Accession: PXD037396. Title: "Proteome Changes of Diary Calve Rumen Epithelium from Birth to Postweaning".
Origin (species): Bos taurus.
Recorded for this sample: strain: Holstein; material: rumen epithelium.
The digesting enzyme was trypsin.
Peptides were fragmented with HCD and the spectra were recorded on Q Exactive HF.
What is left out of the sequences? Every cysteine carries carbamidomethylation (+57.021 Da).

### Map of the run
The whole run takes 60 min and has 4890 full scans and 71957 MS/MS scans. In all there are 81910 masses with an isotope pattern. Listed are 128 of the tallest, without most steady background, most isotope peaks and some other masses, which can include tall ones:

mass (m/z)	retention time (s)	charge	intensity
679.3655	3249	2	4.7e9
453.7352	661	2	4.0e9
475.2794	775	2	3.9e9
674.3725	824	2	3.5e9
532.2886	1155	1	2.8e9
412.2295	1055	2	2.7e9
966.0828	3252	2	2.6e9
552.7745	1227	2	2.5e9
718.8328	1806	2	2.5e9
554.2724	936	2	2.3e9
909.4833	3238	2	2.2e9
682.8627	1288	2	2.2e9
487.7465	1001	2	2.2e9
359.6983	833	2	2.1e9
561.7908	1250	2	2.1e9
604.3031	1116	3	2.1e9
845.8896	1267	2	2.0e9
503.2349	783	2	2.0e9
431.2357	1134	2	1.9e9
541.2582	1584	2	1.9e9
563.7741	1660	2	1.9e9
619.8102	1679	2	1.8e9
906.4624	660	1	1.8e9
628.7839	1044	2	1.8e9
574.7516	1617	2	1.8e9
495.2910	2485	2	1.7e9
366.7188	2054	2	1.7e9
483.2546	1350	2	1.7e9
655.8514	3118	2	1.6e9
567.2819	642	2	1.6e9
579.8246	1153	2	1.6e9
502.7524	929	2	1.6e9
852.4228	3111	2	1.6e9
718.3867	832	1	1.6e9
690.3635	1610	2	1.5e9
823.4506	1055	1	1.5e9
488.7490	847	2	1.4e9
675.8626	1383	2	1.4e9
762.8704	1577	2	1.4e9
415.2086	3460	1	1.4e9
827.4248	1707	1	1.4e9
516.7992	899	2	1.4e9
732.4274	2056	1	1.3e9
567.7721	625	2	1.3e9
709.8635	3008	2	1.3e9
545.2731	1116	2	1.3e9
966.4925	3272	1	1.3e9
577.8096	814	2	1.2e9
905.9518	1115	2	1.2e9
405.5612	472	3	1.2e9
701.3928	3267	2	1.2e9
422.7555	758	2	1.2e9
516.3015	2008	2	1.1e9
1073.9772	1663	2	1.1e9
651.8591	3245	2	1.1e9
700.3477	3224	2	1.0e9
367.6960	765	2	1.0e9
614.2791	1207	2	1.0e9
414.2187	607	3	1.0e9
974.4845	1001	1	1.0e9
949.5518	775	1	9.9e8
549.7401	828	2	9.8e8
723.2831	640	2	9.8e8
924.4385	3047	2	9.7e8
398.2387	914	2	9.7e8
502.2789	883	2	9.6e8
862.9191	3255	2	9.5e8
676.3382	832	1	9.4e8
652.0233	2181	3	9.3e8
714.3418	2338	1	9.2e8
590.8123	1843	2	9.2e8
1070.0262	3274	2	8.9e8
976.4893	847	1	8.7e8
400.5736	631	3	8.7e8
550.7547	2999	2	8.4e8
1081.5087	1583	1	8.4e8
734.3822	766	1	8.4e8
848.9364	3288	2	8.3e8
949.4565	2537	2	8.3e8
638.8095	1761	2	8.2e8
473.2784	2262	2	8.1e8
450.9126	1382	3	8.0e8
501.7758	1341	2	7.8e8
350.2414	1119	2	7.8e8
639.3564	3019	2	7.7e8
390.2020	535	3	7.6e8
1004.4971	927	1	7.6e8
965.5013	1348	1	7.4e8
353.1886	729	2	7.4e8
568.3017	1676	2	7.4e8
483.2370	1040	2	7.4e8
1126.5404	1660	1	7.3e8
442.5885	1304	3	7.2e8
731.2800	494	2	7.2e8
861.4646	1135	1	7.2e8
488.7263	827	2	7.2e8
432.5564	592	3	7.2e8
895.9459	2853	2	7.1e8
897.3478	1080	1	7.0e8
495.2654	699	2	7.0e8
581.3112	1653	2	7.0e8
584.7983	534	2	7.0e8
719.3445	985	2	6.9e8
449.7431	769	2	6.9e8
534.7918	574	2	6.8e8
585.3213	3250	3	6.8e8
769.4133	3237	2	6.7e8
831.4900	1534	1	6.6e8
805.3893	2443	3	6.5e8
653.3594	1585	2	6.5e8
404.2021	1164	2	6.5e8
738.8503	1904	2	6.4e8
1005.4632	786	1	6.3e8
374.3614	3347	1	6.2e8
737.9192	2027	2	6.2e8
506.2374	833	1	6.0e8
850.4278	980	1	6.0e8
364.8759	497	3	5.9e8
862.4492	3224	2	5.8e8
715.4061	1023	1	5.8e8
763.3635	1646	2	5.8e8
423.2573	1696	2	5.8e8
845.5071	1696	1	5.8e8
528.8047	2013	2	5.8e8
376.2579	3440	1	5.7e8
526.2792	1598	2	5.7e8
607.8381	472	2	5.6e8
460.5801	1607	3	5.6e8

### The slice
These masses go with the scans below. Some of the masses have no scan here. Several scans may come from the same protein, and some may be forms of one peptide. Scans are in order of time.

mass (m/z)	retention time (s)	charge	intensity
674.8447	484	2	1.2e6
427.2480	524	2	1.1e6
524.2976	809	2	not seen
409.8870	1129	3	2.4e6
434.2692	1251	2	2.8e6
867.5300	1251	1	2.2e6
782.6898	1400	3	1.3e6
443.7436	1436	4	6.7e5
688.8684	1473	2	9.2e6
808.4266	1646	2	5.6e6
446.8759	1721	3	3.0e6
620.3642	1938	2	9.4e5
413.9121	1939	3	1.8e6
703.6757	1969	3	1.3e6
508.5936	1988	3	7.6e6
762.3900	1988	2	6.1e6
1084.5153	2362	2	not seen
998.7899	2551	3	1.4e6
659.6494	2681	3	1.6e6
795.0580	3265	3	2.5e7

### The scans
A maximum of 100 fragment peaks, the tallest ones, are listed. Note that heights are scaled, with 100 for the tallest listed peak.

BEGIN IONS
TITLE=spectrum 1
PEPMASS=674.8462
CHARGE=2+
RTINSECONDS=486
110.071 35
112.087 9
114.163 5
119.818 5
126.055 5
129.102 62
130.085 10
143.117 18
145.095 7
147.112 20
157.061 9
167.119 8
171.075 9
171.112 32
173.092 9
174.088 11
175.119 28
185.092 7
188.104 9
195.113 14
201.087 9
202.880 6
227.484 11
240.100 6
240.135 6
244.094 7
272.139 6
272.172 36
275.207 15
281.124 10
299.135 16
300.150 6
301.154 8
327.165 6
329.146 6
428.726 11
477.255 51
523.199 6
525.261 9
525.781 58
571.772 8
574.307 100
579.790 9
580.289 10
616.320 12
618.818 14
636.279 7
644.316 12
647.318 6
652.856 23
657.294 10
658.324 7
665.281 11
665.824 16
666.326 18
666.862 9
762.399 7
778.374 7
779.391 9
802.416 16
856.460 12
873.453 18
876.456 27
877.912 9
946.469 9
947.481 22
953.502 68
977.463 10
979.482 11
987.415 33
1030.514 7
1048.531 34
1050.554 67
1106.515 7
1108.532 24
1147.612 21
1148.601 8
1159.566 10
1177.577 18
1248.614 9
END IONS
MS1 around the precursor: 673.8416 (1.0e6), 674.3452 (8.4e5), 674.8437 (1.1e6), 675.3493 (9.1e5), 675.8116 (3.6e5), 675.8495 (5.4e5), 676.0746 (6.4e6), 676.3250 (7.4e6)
Labelled peaks:
112.09,imm(R-NH3)
174.09,a(2)
175.12,y(1)
272.17,y(2)
281.12,b(3)-H2O
299.14,b(3)
428.73,y(7)++
477.26,y(8)++
525.78,y(9)++
574.31,y(10)++
666.33,parent-NH3++
802.42,b(8)-NH3
856.46,y(7)
953.50,y(8)
1050.55,y(9)
1147.61,y(10)
ID: NSPPPPTKEEPR
Confidence: 99%
Alternative assignments: none in contention

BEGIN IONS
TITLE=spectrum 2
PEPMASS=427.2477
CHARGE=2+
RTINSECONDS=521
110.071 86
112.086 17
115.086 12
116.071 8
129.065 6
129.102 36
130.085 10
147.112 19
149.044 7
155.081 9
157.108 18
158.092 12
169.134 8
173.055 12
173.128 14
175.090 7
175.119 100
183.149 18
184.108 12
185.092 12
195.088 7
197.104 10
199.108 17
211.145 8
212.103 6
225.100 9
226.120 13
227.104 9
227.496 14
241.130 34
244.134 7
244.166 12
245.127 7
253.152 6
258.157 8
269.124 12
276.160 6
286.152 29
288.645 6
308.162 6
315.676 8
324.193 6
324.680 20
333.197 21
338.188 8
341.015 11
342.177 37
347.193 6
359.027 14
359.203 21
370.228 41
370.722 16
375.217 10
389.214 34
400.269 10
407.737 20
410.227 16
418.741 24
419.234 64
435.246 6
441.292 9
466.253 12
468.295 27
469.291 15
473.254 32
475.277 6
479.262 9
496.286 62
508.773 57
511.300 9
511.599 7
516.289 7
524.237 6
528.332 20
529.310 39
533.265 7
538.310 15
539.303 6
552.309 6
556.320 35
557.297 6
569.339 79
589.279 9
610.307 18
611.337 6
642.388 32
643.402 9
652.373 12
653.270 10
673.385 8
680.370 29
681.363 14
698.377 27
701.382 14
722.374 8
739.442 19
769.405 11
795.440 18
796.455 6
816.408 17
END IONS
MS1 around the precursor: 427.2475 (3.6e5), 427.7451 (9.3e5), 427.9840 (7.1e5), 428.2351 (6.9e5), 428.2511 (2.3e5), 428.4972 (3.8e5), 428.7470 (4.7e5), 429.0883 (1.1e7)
Labelled peaks:
112.09,imm(R-NH3)
129.10,y(1)-H2O
130.09,y(1)-NH3
147.11,y(1)
184.11,a(2)
212.10,b(2)
244.17,y(2)
308.16,b(3)-NH3
370.23,y(6)++
400.27,y(3)
418.74,parent-NH3++
511.30,y(4)-H2O
529.31,y(4)
642.39,y(5)
739.44,y(6)
ID: NPLERPK
Confidence: 90%
Alternative assignments: none in contention

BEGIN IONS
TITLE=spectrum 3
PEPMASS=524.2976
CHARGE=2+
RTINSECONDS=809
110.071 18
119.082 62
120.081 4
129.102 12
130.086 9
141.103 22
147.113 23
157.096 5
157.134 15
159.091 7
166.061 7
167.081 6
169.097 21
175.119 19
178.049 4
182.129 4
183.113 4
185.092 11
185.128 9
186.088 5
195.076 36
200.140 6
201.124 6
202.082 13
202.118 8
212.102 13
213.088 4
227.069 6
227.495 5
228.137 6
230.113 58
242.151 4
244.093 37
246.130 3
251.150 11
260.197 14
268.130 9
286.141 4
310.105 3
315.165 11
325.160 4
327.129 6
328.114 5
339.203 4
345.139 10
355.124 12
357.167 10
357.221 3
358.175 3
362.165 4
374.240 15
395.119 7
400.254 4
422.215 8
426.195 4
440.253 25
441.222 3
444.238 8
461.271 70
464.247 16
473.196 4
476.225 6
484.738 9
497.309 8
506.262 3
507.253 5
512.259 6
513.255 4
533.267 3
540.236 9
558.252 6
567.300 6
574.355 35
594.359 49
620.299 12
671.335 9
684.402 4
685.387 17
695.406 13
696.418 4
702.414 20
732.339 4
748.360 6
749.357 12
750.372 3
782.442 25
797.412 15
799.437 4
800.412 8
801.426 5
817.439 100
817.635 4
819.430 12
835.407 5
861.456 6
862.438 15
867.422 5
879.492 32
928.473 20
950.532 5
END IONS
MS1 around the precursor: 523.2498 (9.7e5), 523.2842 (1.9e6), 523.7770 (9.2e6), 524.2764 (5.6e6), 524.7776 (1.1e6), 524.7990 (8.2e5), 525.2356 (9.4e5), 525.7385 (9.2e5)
Labelled peaks:
129.10,y(1)-H2O
130.09,y(1)-NH3
141.10,a(2)
147.11,y(1)
169.10,b(2)
339.20,y(7)-H2O++
400.25,y(4)
440.25,y(9)++
497.31,y(5)
533.27,b(6)-H2O
594.36,y(6)
695.41,y(7)
782.44,y(8)
879.49,y(9)
950.53,y(10)
ID: PAPSTPPGPVK
Confidence: 99%
Alternative assignments: none in contention

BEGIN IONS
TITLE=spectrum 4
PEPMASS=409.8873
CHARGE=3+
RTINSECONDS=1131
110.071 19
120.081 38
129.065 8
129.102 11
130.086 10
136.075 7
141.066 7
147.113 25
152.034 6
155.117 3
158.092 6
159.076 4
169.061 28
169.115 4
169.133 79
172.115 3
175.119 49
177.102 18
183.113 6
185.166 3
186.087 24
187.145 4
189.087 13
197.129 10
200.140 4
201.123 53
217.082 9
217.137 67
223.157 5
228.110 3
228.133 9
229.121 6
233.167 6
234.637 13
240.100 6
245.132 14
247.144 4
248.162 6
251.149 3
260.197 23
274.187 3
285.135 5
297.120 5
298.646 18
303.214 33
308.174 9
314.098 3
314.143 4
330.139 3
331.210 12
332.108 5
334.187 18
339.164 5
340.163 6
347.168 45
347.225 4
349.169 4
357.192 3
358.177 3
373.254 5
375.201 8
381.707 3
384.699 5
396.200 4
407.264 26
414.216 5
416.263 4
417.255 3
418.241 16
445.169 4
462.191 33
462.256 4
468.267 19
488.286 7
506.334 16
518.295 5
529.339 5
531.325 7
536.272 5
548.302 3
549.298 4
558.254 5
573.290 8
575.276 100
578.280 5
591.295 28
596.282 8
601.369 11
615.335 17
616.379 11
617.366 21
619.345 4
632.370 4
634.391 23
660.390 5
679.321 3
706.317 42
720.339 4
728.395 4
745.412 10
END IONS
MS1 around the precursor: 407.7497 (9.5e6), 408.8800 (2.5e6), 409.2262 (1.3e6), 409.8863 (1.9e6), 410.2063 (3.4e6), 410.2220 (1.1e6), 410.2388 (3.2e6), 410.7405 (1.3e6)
Labelled peaks: no assignments
ID: no confident match

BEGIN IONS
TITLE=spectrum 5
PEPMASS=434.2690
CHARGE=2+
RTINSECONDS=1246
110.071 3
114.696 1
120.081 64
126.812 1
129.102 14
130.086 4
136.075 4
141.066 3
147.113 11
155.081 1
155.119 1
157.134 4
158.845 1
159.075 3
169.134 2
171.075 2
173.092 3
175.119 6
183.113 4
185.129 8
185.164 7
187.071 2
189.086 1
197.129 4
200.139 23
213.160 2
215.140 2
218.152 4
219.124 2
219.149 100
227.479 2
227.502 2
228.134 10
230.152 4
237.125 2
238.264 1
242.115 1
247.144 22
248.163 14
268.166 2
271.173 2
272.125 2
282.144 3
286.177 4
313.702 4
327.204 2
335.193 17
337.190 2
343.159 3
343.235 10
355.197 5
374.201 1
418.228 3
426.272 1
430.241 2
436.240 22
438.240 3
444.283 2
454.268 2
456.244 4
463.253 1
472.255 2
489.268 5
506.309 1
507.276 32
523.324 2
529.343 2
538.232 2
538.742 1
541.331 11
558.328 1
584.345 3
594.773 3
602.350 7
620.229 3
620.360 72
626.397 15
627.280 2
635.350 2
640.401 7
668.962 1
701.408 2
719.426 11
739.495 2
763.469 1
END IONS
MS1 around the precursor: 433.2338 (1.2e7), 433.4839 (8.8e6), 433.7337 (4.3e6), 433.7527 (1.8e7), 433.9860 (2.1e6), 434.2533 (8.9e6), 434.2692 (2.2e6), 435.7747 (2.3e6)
Labelled peaks:
129.10,y(1)-H2O
130.09,y(1)-NH3
147.11,y(1)
200.14,a(2)
228.13,b(2)
271.17,y(5)++
327.20,b(3)
343.24,y(3)
426.27,y(4)-H2O
444.28,y(4)
523.32,y(5)-H2O
541.33,y(5)
640.40,y(6)
ID: NIVPTPVK
Confidence: 90%
Alternative assignments: none in contention
Probably mixed in: FVIATSTK, charge 2, m/z 433.75; its peaks: b(2) 247.14, y(2) 248.16, y(3) 335.19, y(4) 436.24, y(5) 507.28, y(6) 620.36, y(7) 719.43

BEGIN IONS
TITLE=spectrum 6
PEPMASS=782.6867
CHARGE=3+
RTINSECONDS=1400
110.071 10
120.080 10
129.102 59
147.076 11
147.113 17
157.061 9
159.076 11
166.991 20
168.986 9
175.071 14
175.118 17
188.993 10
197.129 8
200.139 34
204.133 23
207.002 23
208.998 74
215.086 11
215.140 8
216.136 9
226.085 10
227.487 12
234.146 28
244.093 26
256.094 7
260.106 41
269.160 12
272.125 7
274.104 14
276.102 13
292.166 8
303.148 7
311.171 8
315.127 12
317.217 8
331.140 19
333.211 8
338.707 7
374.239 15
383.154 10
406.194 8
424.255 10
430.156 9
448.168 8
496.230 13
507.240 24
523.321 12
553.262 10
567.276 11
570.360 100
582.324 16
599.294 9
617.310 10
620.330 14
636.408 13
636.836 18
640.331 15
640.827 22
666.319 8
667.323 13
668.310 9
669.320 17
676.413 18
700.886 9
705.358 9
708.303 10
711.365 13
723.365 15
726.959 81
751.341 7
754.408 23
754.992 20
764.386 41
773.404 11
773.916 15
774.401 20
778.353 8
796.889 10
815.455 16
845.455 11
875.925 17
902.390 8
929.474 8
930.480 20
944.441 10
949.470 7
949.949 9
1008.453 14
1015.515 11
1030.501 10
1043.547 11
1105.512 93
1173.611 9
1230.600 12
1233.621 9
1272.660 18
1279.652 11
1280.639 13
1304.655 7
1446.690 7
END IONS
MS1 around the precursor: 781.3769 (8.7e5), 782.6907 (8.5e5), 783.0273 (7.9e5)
Labelled peaks:
110.07,imm(H)
120.08,imm(F)
129.10,y(1)-H2O
147.08,a(2)
147.11,y(1)
157.06,b(2)-H2O
175.07,b(2)
216.14,y(2)-H2O
234.15,y(2)
244.09,b(3)-H2O
315.13,b(4)-H2O
333.21,y(3)
430.16,b(5)-H2O
448.17,b(5)
666.32,y(13)++
723.37,y(14)++
773.40,y(8)-H2O
774.40,y(8)-NH3
796.89,y(15)++
875.93,y(17)++
949.47,y(18)++
1015.52,y(10)
1230.60,y(12)
ID: SSSADFGTFNTSQSHQTASAVSK selected as M+1
Confidence: 45%
Alternative assignments: SSSADFGTFN[Deamidated]TSQSHQTASAVSK (20%)

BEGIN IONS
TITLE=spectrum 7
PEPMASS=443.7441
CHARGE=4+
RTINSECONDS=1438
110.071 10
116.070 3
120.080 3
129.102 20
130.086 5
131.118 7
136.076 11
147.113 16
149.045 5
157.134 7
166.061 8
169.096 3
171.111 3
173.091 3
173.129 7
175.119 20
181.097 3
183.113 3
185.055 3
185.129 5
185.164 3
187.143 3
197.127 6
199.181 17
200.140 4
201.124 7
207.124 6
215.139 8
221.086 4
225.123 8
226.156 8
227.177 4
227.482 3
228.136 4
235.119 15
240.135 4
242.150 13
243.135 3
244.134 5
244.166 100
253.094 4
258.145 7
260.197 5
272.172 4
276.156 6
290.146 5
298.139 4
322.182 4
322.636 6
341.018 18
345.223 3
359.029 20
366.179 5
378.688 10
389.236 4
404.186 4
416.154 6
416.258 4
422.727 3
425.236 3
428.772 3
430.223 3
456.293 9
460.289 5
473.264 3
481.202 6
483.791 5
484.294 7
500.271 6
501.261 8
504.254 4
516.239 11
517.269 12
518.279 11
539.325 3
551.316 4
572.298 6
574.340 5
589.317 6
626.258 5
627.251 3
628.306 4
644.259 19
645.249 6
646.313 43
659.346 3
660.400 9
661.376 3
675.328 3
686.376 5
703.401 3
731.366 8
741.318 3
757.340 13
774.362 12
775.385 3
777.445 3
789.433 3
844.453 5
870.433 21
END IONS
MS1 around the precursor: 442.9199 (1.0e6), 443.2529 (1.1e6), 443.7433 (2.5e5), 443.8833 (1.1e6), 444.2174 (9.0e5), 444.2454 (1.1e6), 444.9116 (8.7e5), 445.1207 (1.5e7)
Labelled peaks:
175.12,y(1)
290.15,y(2)
422.73,y(7)++
430.22,b(3)
473.26,a(4)
501.26,b(4)
516.24,y(4)
572.30,b(5)
731.37,y(6)
844.45,y(7)
ID: RLCAATAAILSKPEDR
Confidence: 80%
Alternative assignments: LTQIRQIYHTELEK (10%)

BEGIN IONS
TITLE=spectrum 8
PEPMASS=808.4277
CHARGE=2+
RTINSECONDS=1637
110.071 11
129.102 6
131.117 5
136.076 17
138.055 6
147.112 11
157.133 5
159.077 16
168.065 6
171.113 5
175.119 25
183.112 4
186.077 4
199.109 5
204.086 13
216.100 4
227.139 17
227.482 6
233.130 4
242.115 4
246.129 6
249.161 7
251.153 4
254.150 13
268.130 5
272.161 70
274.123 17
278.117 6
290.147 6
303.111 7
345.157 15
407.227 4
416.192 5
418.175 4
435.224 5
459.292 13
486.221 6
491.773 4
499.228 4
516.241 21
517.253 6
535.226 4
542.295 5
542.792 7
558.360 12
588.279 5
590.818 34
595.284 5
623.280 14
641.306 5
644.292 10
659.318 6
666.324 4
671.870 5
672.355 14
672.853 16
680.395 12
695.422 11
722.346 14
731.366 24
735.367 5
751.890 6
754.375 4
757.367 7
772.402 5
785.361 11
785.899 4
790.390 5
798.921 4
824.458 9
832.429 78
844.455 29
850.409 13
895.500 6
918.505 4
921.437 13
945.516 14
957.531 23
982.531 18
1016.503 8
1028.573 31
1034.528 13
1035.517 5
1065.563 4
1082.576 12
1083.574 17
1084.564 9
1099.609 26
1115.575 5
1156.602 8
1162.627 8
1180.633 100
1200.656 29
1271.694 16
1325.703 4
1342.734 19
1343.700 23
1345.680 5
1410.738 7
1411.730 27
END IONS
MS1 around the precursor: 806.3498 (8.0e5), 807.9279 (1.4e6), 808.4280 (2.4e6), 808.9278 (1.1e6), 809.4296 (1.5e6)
Labelled peaks:
175.12,y(1)
246.13,a(2)
274.12,b(2)
290.15,y(2)
303.11,int. CAA
345.16,b(3)
416.19,b(4)
499.23,b(5)-H2O
516.24,y(4)
542.30,b(11)-NH3++
588.28,b(6)
590.82,b(12)-NH3++
641.31,b(7)-H2O
659.32,b(7)
671.87,y(13)++
731.37,y(6)
751.89,y(14)++
772.40,b(8)
844.46,y(7)
957.53,y(8)
1028.57,y(9)
1082.58,y(10)-NH3
1083.57,b(11)-NH3
1099.61,y(10)
1180.63,b(12)-NH3
1200.66,y(11)
1271.69,y(12)
1325.70,y(13)-NH3
1342.73,y(13)
ID: LCAATAAILSKPEDR
Confidence: 99%
Alternative assignments: none in contention

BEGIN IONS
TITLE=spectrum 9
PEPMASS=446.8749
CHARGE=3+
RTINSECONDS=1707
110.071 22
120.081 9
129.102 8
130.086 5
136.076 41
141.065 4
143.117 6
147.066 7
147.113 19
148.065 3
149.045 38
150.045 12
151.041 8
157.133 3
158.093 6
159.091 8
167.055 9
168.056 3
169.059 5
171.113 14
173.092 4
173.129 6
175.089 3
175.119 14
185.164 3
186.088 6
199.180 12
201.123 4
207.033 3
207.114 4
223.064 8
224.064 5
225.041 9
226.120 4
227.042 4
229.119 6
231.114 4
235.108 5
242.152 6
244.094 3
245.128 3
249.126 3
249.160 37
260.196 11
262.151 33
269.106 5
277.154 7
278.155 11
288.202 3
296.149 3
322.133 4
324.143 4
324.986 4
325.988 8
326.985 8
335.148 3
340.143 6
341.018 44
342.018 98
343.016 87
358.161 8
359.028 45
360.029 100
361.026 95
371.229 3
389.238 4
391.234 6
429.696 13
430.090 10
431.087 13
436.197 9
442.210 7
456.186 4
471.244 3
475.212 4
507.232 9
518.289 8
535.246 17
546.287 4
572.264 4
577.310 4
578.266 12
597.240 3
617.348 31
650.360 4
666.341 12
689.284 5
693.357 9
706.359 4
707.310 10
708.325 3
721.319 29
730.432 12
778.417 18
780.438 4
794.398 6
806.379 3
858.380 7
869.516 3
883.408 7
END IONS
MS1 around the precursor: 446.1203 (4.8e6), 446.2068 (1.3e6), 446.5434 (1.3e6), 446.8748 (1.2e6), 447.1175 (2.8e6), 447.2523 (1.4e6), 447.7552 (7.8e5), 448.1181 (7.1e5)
Labelled peaks:
158.09,y(1)-NH3
173.09,b(2)
175.12,y(1)
226.12,b(3)-H2O
335.15,y(2)
436.20,y(3)
507.23,y(4)
578.27,y(5)
707.31,y(6)
806.38,y(7)
ID: ATAMSAVEAATCR
Confidence: 90%
Alternative assignments: none in contention

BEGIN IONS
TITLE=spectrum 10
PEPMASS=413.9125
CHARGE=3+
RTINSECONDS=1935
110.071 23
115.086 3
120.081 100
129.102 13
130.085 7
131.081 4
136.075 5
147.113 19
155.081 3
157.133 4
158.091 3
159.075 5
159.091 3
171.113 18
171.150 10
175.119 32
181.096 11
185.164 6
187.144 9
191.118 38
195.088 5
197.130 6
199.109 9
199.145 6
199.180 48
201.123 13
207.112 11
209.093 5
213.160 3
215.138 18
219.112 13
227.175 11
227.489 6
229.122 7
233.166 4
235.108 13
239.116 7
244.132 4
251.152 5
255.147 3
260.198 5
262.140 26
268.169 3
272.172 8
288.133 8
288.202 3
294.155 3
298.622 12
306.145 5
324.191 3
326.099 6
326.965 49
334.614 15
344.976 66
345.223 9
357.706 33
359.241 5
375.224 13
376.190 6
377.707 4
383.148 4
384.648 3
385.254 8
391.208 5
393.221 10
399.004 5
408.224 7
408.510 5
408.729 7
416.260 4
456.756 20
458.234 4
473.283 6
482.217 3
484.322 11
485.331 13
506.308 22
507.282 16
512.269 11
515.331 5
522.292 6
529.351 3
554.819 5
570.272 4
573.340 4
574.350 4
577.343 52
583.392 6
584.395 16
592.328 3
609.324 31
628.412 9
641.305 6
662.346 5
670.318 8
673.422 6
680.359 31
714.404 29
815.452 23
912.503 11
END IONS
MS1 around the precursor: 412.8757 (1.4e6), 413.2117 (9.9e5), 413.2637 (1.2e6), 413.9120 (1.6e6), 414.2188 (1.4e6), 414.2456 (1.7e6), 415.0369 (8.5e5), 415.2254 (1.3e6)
Labelled peaks:
110.07,imm(H)
120.08,imm(F)
158.09,y(1)-NH3
175.12,y(1)
199.18,a(2)
227.18,b(2)
357.71,y(6)++
359.24,y(3)
456.76,y(8)++
506.31,y(4)
507.28,y(9)++
554.82,y(10)-H2O++
577.34,y(5)
714.40,y(6)
815.45,y(7)
912.50,y(8)
ID: LLTPTHAFLAR
Confidence: 99%
Alternative assignments: none in contention

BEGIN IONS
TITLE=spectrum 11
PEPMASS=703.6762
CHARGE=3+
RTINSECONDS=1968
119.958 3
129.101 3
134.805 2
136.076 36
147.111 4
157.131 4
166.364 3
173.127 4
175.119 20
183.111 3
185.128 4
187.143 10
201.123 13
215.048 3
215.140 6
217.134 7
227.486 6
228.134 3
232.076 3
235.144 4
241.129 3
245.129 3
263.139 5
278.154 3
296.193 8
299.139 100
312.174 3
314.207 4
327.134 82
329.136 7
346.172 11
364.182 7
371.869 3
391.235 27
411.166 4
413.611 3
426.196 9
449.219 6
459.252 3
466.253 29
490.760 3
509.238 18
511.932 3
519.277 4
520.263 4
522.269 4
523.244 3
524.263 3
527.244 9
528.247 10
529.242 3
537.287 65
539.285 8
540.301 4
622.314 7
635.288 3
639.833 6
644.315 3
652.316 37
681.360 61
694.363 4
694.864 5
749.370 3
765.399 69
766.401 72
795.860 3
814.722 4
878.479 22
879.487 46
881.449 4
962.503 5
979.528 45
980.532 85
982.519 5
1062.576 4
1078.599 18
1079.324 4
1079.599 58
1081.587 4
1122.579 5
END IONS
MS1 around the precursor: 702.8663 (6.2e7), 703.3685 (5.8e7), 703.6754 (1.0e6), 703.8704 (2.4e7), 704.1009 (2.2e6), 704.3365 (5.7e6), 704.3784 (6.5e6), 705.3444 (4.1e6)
Labelled peaks: no assignments
ID: not identified
Part of the spectrum fits: YYVTIIDAPGHR, charge 2, m/z 702.87; its peaks: y(1) 175.12, b(2) 327.13, y(4) 466.25, y(5) 537.29, y(6) 652.32, y(7) 765.40, y(8) 878.48, y(9) 979.53, y(10) 1078.60

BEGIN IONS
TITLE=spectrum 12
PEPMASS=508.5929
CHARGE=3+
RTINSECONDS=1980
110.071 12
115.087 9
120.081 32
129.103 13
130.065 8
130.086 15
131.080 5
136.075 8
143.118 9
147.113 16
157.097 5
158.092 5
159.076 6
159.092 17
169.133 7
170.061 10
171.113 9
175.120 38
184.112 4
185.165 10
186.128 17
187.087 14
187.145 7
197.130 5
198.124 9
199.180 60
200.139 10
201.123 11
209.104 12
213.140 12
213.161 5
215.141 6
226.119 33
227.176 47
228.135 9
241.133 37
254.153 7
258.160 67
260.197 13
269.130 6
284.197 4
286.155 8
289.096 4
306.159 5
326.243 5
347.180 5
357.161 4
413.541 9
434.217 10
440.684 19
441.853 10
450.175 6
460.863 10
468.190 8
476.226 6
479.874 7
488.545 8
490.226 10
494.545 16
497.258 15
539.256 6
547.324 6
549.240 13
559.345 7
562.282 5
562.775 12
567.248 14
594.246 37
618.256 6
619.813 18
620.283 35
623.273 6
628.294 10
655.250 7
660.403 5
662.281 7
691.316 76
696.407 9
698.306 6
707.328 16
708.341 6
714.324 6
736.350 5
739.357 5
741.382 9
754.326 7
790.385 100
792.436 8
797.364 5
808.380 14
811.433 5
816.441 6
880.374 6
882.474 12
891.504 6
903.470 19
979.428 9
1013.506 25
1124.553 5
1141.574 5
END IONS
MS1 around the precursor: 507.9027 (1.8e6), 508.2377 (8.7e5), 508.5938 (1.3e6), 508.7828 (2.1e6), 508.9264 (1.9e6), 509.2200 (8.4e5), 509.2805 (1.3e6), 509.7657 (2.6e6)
Labelled peaks:
110.07,imm(H)
129.10,y(1)-H2O
130.09,y(1)-NH3
147.11,y(1)
159.09,imm(W)
258.16,a(2)
260.20,y(2)
286.16,b(2)
413.54,y(11)+++
559.35,y(5)
562.28,y(10)-H2O++
562.78,y(10)-NH3++
619.81,y(11)++
696.41,y(6)
811.43,y(7)
882.47,y(8)
1013.51,y(9)
1141.57,y(10)
ID: WVPQMADHAEVLK
Confidence: 99%
Alternative assignments: none in contention

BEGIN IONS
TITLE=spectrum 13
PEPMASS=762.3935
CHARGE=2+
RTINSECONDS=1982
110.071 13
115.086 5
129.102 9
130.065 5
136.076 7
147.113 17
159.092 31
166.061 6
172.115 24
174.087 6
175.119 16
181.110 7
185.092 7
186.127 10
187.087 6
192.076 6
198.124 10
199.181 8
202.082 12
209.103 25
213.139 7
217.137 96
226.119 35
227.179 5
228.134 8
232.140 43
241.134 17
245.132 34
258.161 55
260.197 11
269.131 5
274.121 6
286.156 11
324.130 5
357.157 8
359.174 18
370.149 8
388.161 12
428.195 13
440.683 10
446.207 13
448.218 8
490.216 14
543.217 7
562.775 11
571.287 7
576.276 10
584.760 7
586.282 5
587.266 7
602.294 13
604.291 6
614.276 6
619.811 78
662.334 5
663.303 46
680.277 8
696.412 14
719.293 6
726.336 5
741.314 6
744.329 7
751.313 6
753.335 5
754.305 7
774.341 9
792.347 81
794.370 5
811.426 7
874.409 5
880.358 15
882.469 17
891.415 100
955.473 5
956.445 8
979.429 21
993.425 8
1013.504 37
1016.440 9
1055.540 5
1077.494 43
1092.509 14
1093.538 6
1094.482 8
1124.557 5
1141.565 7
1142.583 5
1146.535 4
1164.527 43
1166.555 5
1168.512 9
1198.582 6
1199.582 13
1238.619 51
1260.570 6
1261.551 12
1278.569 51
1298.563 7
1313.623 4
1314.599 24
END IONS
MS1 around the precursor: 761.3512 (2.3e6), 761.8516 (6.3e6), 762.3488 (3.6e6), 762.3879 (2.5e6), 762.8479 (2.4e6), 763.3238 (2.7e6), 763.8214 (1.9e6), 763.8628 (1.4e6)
The same neutral mass as scan 12, at another charge and at about the same time. Recurring here: that scan's b(2), y(1), y(2), y(7), y(8), y(9), y(10) and y(11)++.
Labelled peaks:
110.07,imm(H)
129.10,y(1)-H2O
147.11,y(1)
159.09,imm(W)
258.16,a(2)
260.20,y(2)
286.16,b(2)
324.13,int. ADH
357.16,int. PQM
428.20,int. PQMA
562.78,y(10)-NH3++
571.29,y(10)++
619.81,y(11)++
811.43,y(7)
882.47,y(8)
1013.50,y(9)
1141.57,y(10)
1238.62,y(11)
ID: WVPQMADHAEVLK
Confidence: 90%
Alternative assignments: none in contention

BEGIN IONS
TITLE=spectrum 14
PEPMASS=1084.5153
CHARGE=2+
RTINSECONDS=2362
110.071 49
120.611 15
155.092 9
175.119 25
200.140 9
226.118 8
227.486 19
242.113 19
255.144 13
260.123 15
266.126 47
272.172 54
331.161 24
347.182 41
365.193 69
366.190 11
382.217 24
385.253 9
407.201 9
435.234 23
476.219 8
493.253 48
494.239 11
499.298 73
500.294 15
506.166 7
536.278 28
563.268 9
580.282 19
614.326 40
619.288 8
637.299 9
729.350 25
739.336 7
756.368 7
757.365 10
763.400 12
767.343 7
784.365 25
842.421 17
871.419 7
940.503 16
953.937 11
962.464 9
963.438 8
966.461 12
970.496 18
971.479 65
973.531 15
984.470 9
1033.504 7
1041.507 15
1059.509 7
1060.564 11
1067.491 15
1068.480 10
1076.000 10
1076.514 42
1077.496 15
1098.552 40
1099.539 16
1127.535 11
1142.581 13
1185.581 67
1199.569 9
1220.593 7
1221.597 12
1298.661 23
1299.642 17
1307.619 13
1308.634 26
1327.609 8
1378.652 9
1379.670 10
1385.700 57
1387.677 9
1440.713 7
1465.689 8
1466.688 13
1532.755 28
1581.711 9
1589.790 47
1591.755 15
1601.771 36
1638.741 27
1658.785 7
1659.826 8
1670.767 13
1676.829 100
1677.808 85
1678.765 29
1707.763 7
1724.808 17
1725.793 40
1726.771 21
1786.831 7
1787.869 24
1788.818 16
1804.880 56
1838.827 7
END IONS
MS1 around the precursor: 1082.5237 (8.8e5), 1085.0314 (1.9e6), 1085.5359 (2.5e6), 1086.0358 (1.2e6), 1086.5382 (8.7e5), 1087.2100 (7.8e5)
Labelled peaks:
175.12,y(1)
242.11,b(3)-H2O
260.12,b(3)
331.16,b(4)
435.23,y(3)
536.28,y(4)
763.40,y(6)
973.53,y(8)
1060.56,y(9)
1076.00,parent-NH3++
1220.59,y(10)
1307.62,y(11)
1378.65,y(12)
1465.69,y(13)
1466.69,y(13) isotope
1707.76,y(16)-NH3
1724.81,y(16)
ID: STAALSGDSASCSPINITPYR
Confidence: 90%
Alternative assignments: none in contention

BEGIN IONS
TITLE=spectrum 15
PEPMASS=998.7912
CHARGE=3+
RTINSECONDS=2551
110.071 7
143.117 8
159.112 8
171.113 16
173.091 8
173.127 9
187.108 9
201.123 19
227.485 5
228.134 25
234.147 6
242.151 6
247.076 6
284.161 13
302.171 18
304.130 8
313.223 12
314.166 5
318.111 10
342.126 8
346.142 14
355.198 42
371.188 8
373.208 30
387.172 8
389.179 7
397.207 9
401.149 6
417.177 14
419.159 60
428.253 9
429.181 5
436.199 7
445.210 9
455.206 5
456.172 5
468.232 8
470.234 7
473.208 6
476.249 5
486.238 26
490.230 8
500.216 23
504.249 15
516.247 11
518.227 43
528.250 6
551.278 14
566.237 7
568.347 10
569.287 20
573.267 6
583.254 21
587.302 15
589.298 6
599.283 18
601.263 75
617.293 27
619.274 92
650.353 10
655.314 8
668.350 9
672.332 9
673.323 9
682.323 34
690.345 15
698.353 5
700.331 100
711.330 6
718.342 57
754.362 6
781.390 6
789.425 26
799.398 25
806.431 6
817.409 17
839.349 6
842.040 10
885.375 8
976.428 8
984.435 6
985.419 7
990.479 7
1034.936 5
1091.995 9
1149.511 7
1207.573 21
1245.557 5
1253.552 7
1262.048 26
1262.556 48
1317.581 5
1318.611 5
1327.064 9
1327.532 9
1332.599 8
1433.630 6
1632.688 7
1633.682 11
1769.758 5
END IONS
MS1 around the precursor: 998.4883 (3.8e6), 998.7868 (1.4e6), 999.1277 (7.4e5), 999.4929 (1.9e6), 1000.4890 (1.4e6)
Labelled peaks:
110.07,imm(H)
143.12,a(2)
171.11,b(2)
228.13,b(3)
566.24,y(5)
839.35,y(7)
885.38,y(15)++
985.42,y(17)++
1253.55,y(22)-NH3++
1262.05,y(22)++
1262.56,y(22)++ isotope
1317.58,y(23)-H2O++
1632.69,y(14)
1633.68,y(14) isotope
1769.76,y(15)
ID: VAGLEPEDLVEAHGTFYTSHCISSGCR selected as M+2
Confidence: 90%
Alternative assignments: none in contention

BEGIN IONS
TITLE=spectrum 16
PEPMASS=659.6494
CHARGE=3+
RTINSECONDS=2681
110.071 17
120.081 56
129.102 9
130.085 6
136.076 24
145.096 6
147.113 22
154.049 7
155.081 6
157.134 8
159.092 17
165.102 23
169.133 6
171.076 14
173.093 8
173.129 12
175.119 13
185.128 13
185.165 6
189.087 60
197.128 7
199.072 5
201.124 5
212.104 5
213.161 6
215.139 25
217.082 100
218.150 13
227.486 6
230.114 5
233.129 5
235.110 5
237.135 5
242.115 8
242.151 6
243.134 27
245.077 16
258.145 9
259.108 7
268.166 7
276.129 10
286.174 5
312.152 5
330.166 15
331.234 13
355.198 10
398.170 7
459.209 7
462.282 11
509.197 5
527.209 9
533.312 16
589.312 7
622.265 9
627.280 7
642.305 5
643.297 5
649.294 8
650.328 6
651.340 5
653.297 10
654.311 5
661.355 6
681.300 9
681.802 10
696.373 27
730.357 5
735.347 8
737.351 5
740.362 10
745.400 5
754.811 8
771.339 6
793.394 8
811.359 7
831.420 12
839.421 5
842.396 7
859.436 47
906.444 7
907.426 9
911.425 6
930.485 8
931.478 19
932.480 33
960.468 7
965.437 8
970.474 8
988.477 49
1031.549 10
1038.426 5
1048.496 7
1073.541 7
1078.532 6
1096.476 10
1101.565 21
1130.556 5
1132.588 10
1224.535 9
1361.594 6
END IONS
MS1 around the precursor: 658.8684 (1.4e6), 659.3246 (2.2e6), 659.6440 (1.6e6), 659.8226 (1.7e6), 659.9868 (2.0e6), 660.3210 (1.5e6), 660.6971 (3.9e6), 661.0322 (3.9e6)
Labelled peaks:
110.07,imm(H)
120.08,imm(F)
129.10,y(1)-H2O
130.09,y(1)-NH3
147.11,y(1)
159.09,imm(W)
258.15,y(2)-H2O
259.11,b(2)-NH3
622.27,y(4)
681.30,y(10)++
681.80,y(10)++ isotope
735.35,y(5)
842.40,b(13)-H2O++
965.44,y(7)
1096.48,y(8)
1224.54,y(9)
1361.59,y(10)
ID: FQQLVHQMTELCWEK
Confidence: 99%
Alternative assignments: none in contention
Probably mixed in: SEIEYYAMLAK, charge 2, m/z 659.33; its peaks: b(2) 217.08, y(2) 218.15, b(3) 330.17, y(3) 331.23, b(4) 459.21, y(5) 533.31, y(6) 696.37, y(7) 859.44, y(8) 988.48, y(9) 1101.57

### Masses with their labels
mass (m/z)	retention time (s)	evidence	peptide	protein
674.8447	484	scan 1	NSPPPPTKEEPR	SIRT2
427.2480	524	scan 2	NPLERPK	MAP7
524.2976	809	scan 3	PAPSTPPGPVK	MAP7
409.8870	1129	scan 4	unknown	-
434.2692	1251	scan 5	NIVPTPVK	HMGCL
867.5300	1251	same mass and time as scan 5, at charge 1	NIVPTPVK	HMGCL
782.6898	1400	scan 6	SSSADFGTFNTSQSHQTASAVSK selected as M+1 (only a guess)	AGFG1, if the peptide is right
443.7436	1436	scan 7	RLCAATAAILSKPEDR (uncertain)	DDT, if the peptide is right
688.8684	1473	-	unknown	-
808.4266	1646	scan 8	LCAATAAILSKPEDR	DDT
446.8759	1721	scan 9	ATAMSAVEAATCR	PYCR3
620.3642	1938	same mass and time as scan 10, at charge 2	LLTPTHAFLAR	MAP7
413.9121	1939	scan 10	LLTPTHAFLAR	MAP7
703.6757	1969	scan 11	unknown	-
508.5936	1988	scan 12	WVPQMADHAEVLK	HMGCL
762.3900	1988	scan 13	WVPQMADHAEVLK	HMGCL
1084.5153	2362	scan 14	STAALSGDSASCSPINITPYR	MAP7
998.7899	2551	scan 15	VAGLEPEDLVEAHGTFYTSHCISSGCR selected as M+2	SIRT2
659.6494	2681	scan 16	FQQLVHQMTELCWEK	TIMM8A
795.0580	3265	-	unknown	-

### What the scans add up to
- Scans 1 and 15: 2 peptides of NAD-dependent protein deacetylase sirtuin-2 (SIRT2, F6QK60). These scans cover residues 242-268 and 438-449 of its 457 residues.
- Scans 2, 3, 10 and 14: 4 peptides of MGC151537 protein (MAP7, A6QNZ5). These scans cover residues 251-261, 264-284, 290-296 and 369-379 of its 762 residues.
- Scans 5, 12 and 13: 2 peptides of Hydroxymethylglutaryl-CoA lyase, mitochondrial (HMGCL, Q29448). These scans cover residues 49-56 and 81-93 of its 325 residues.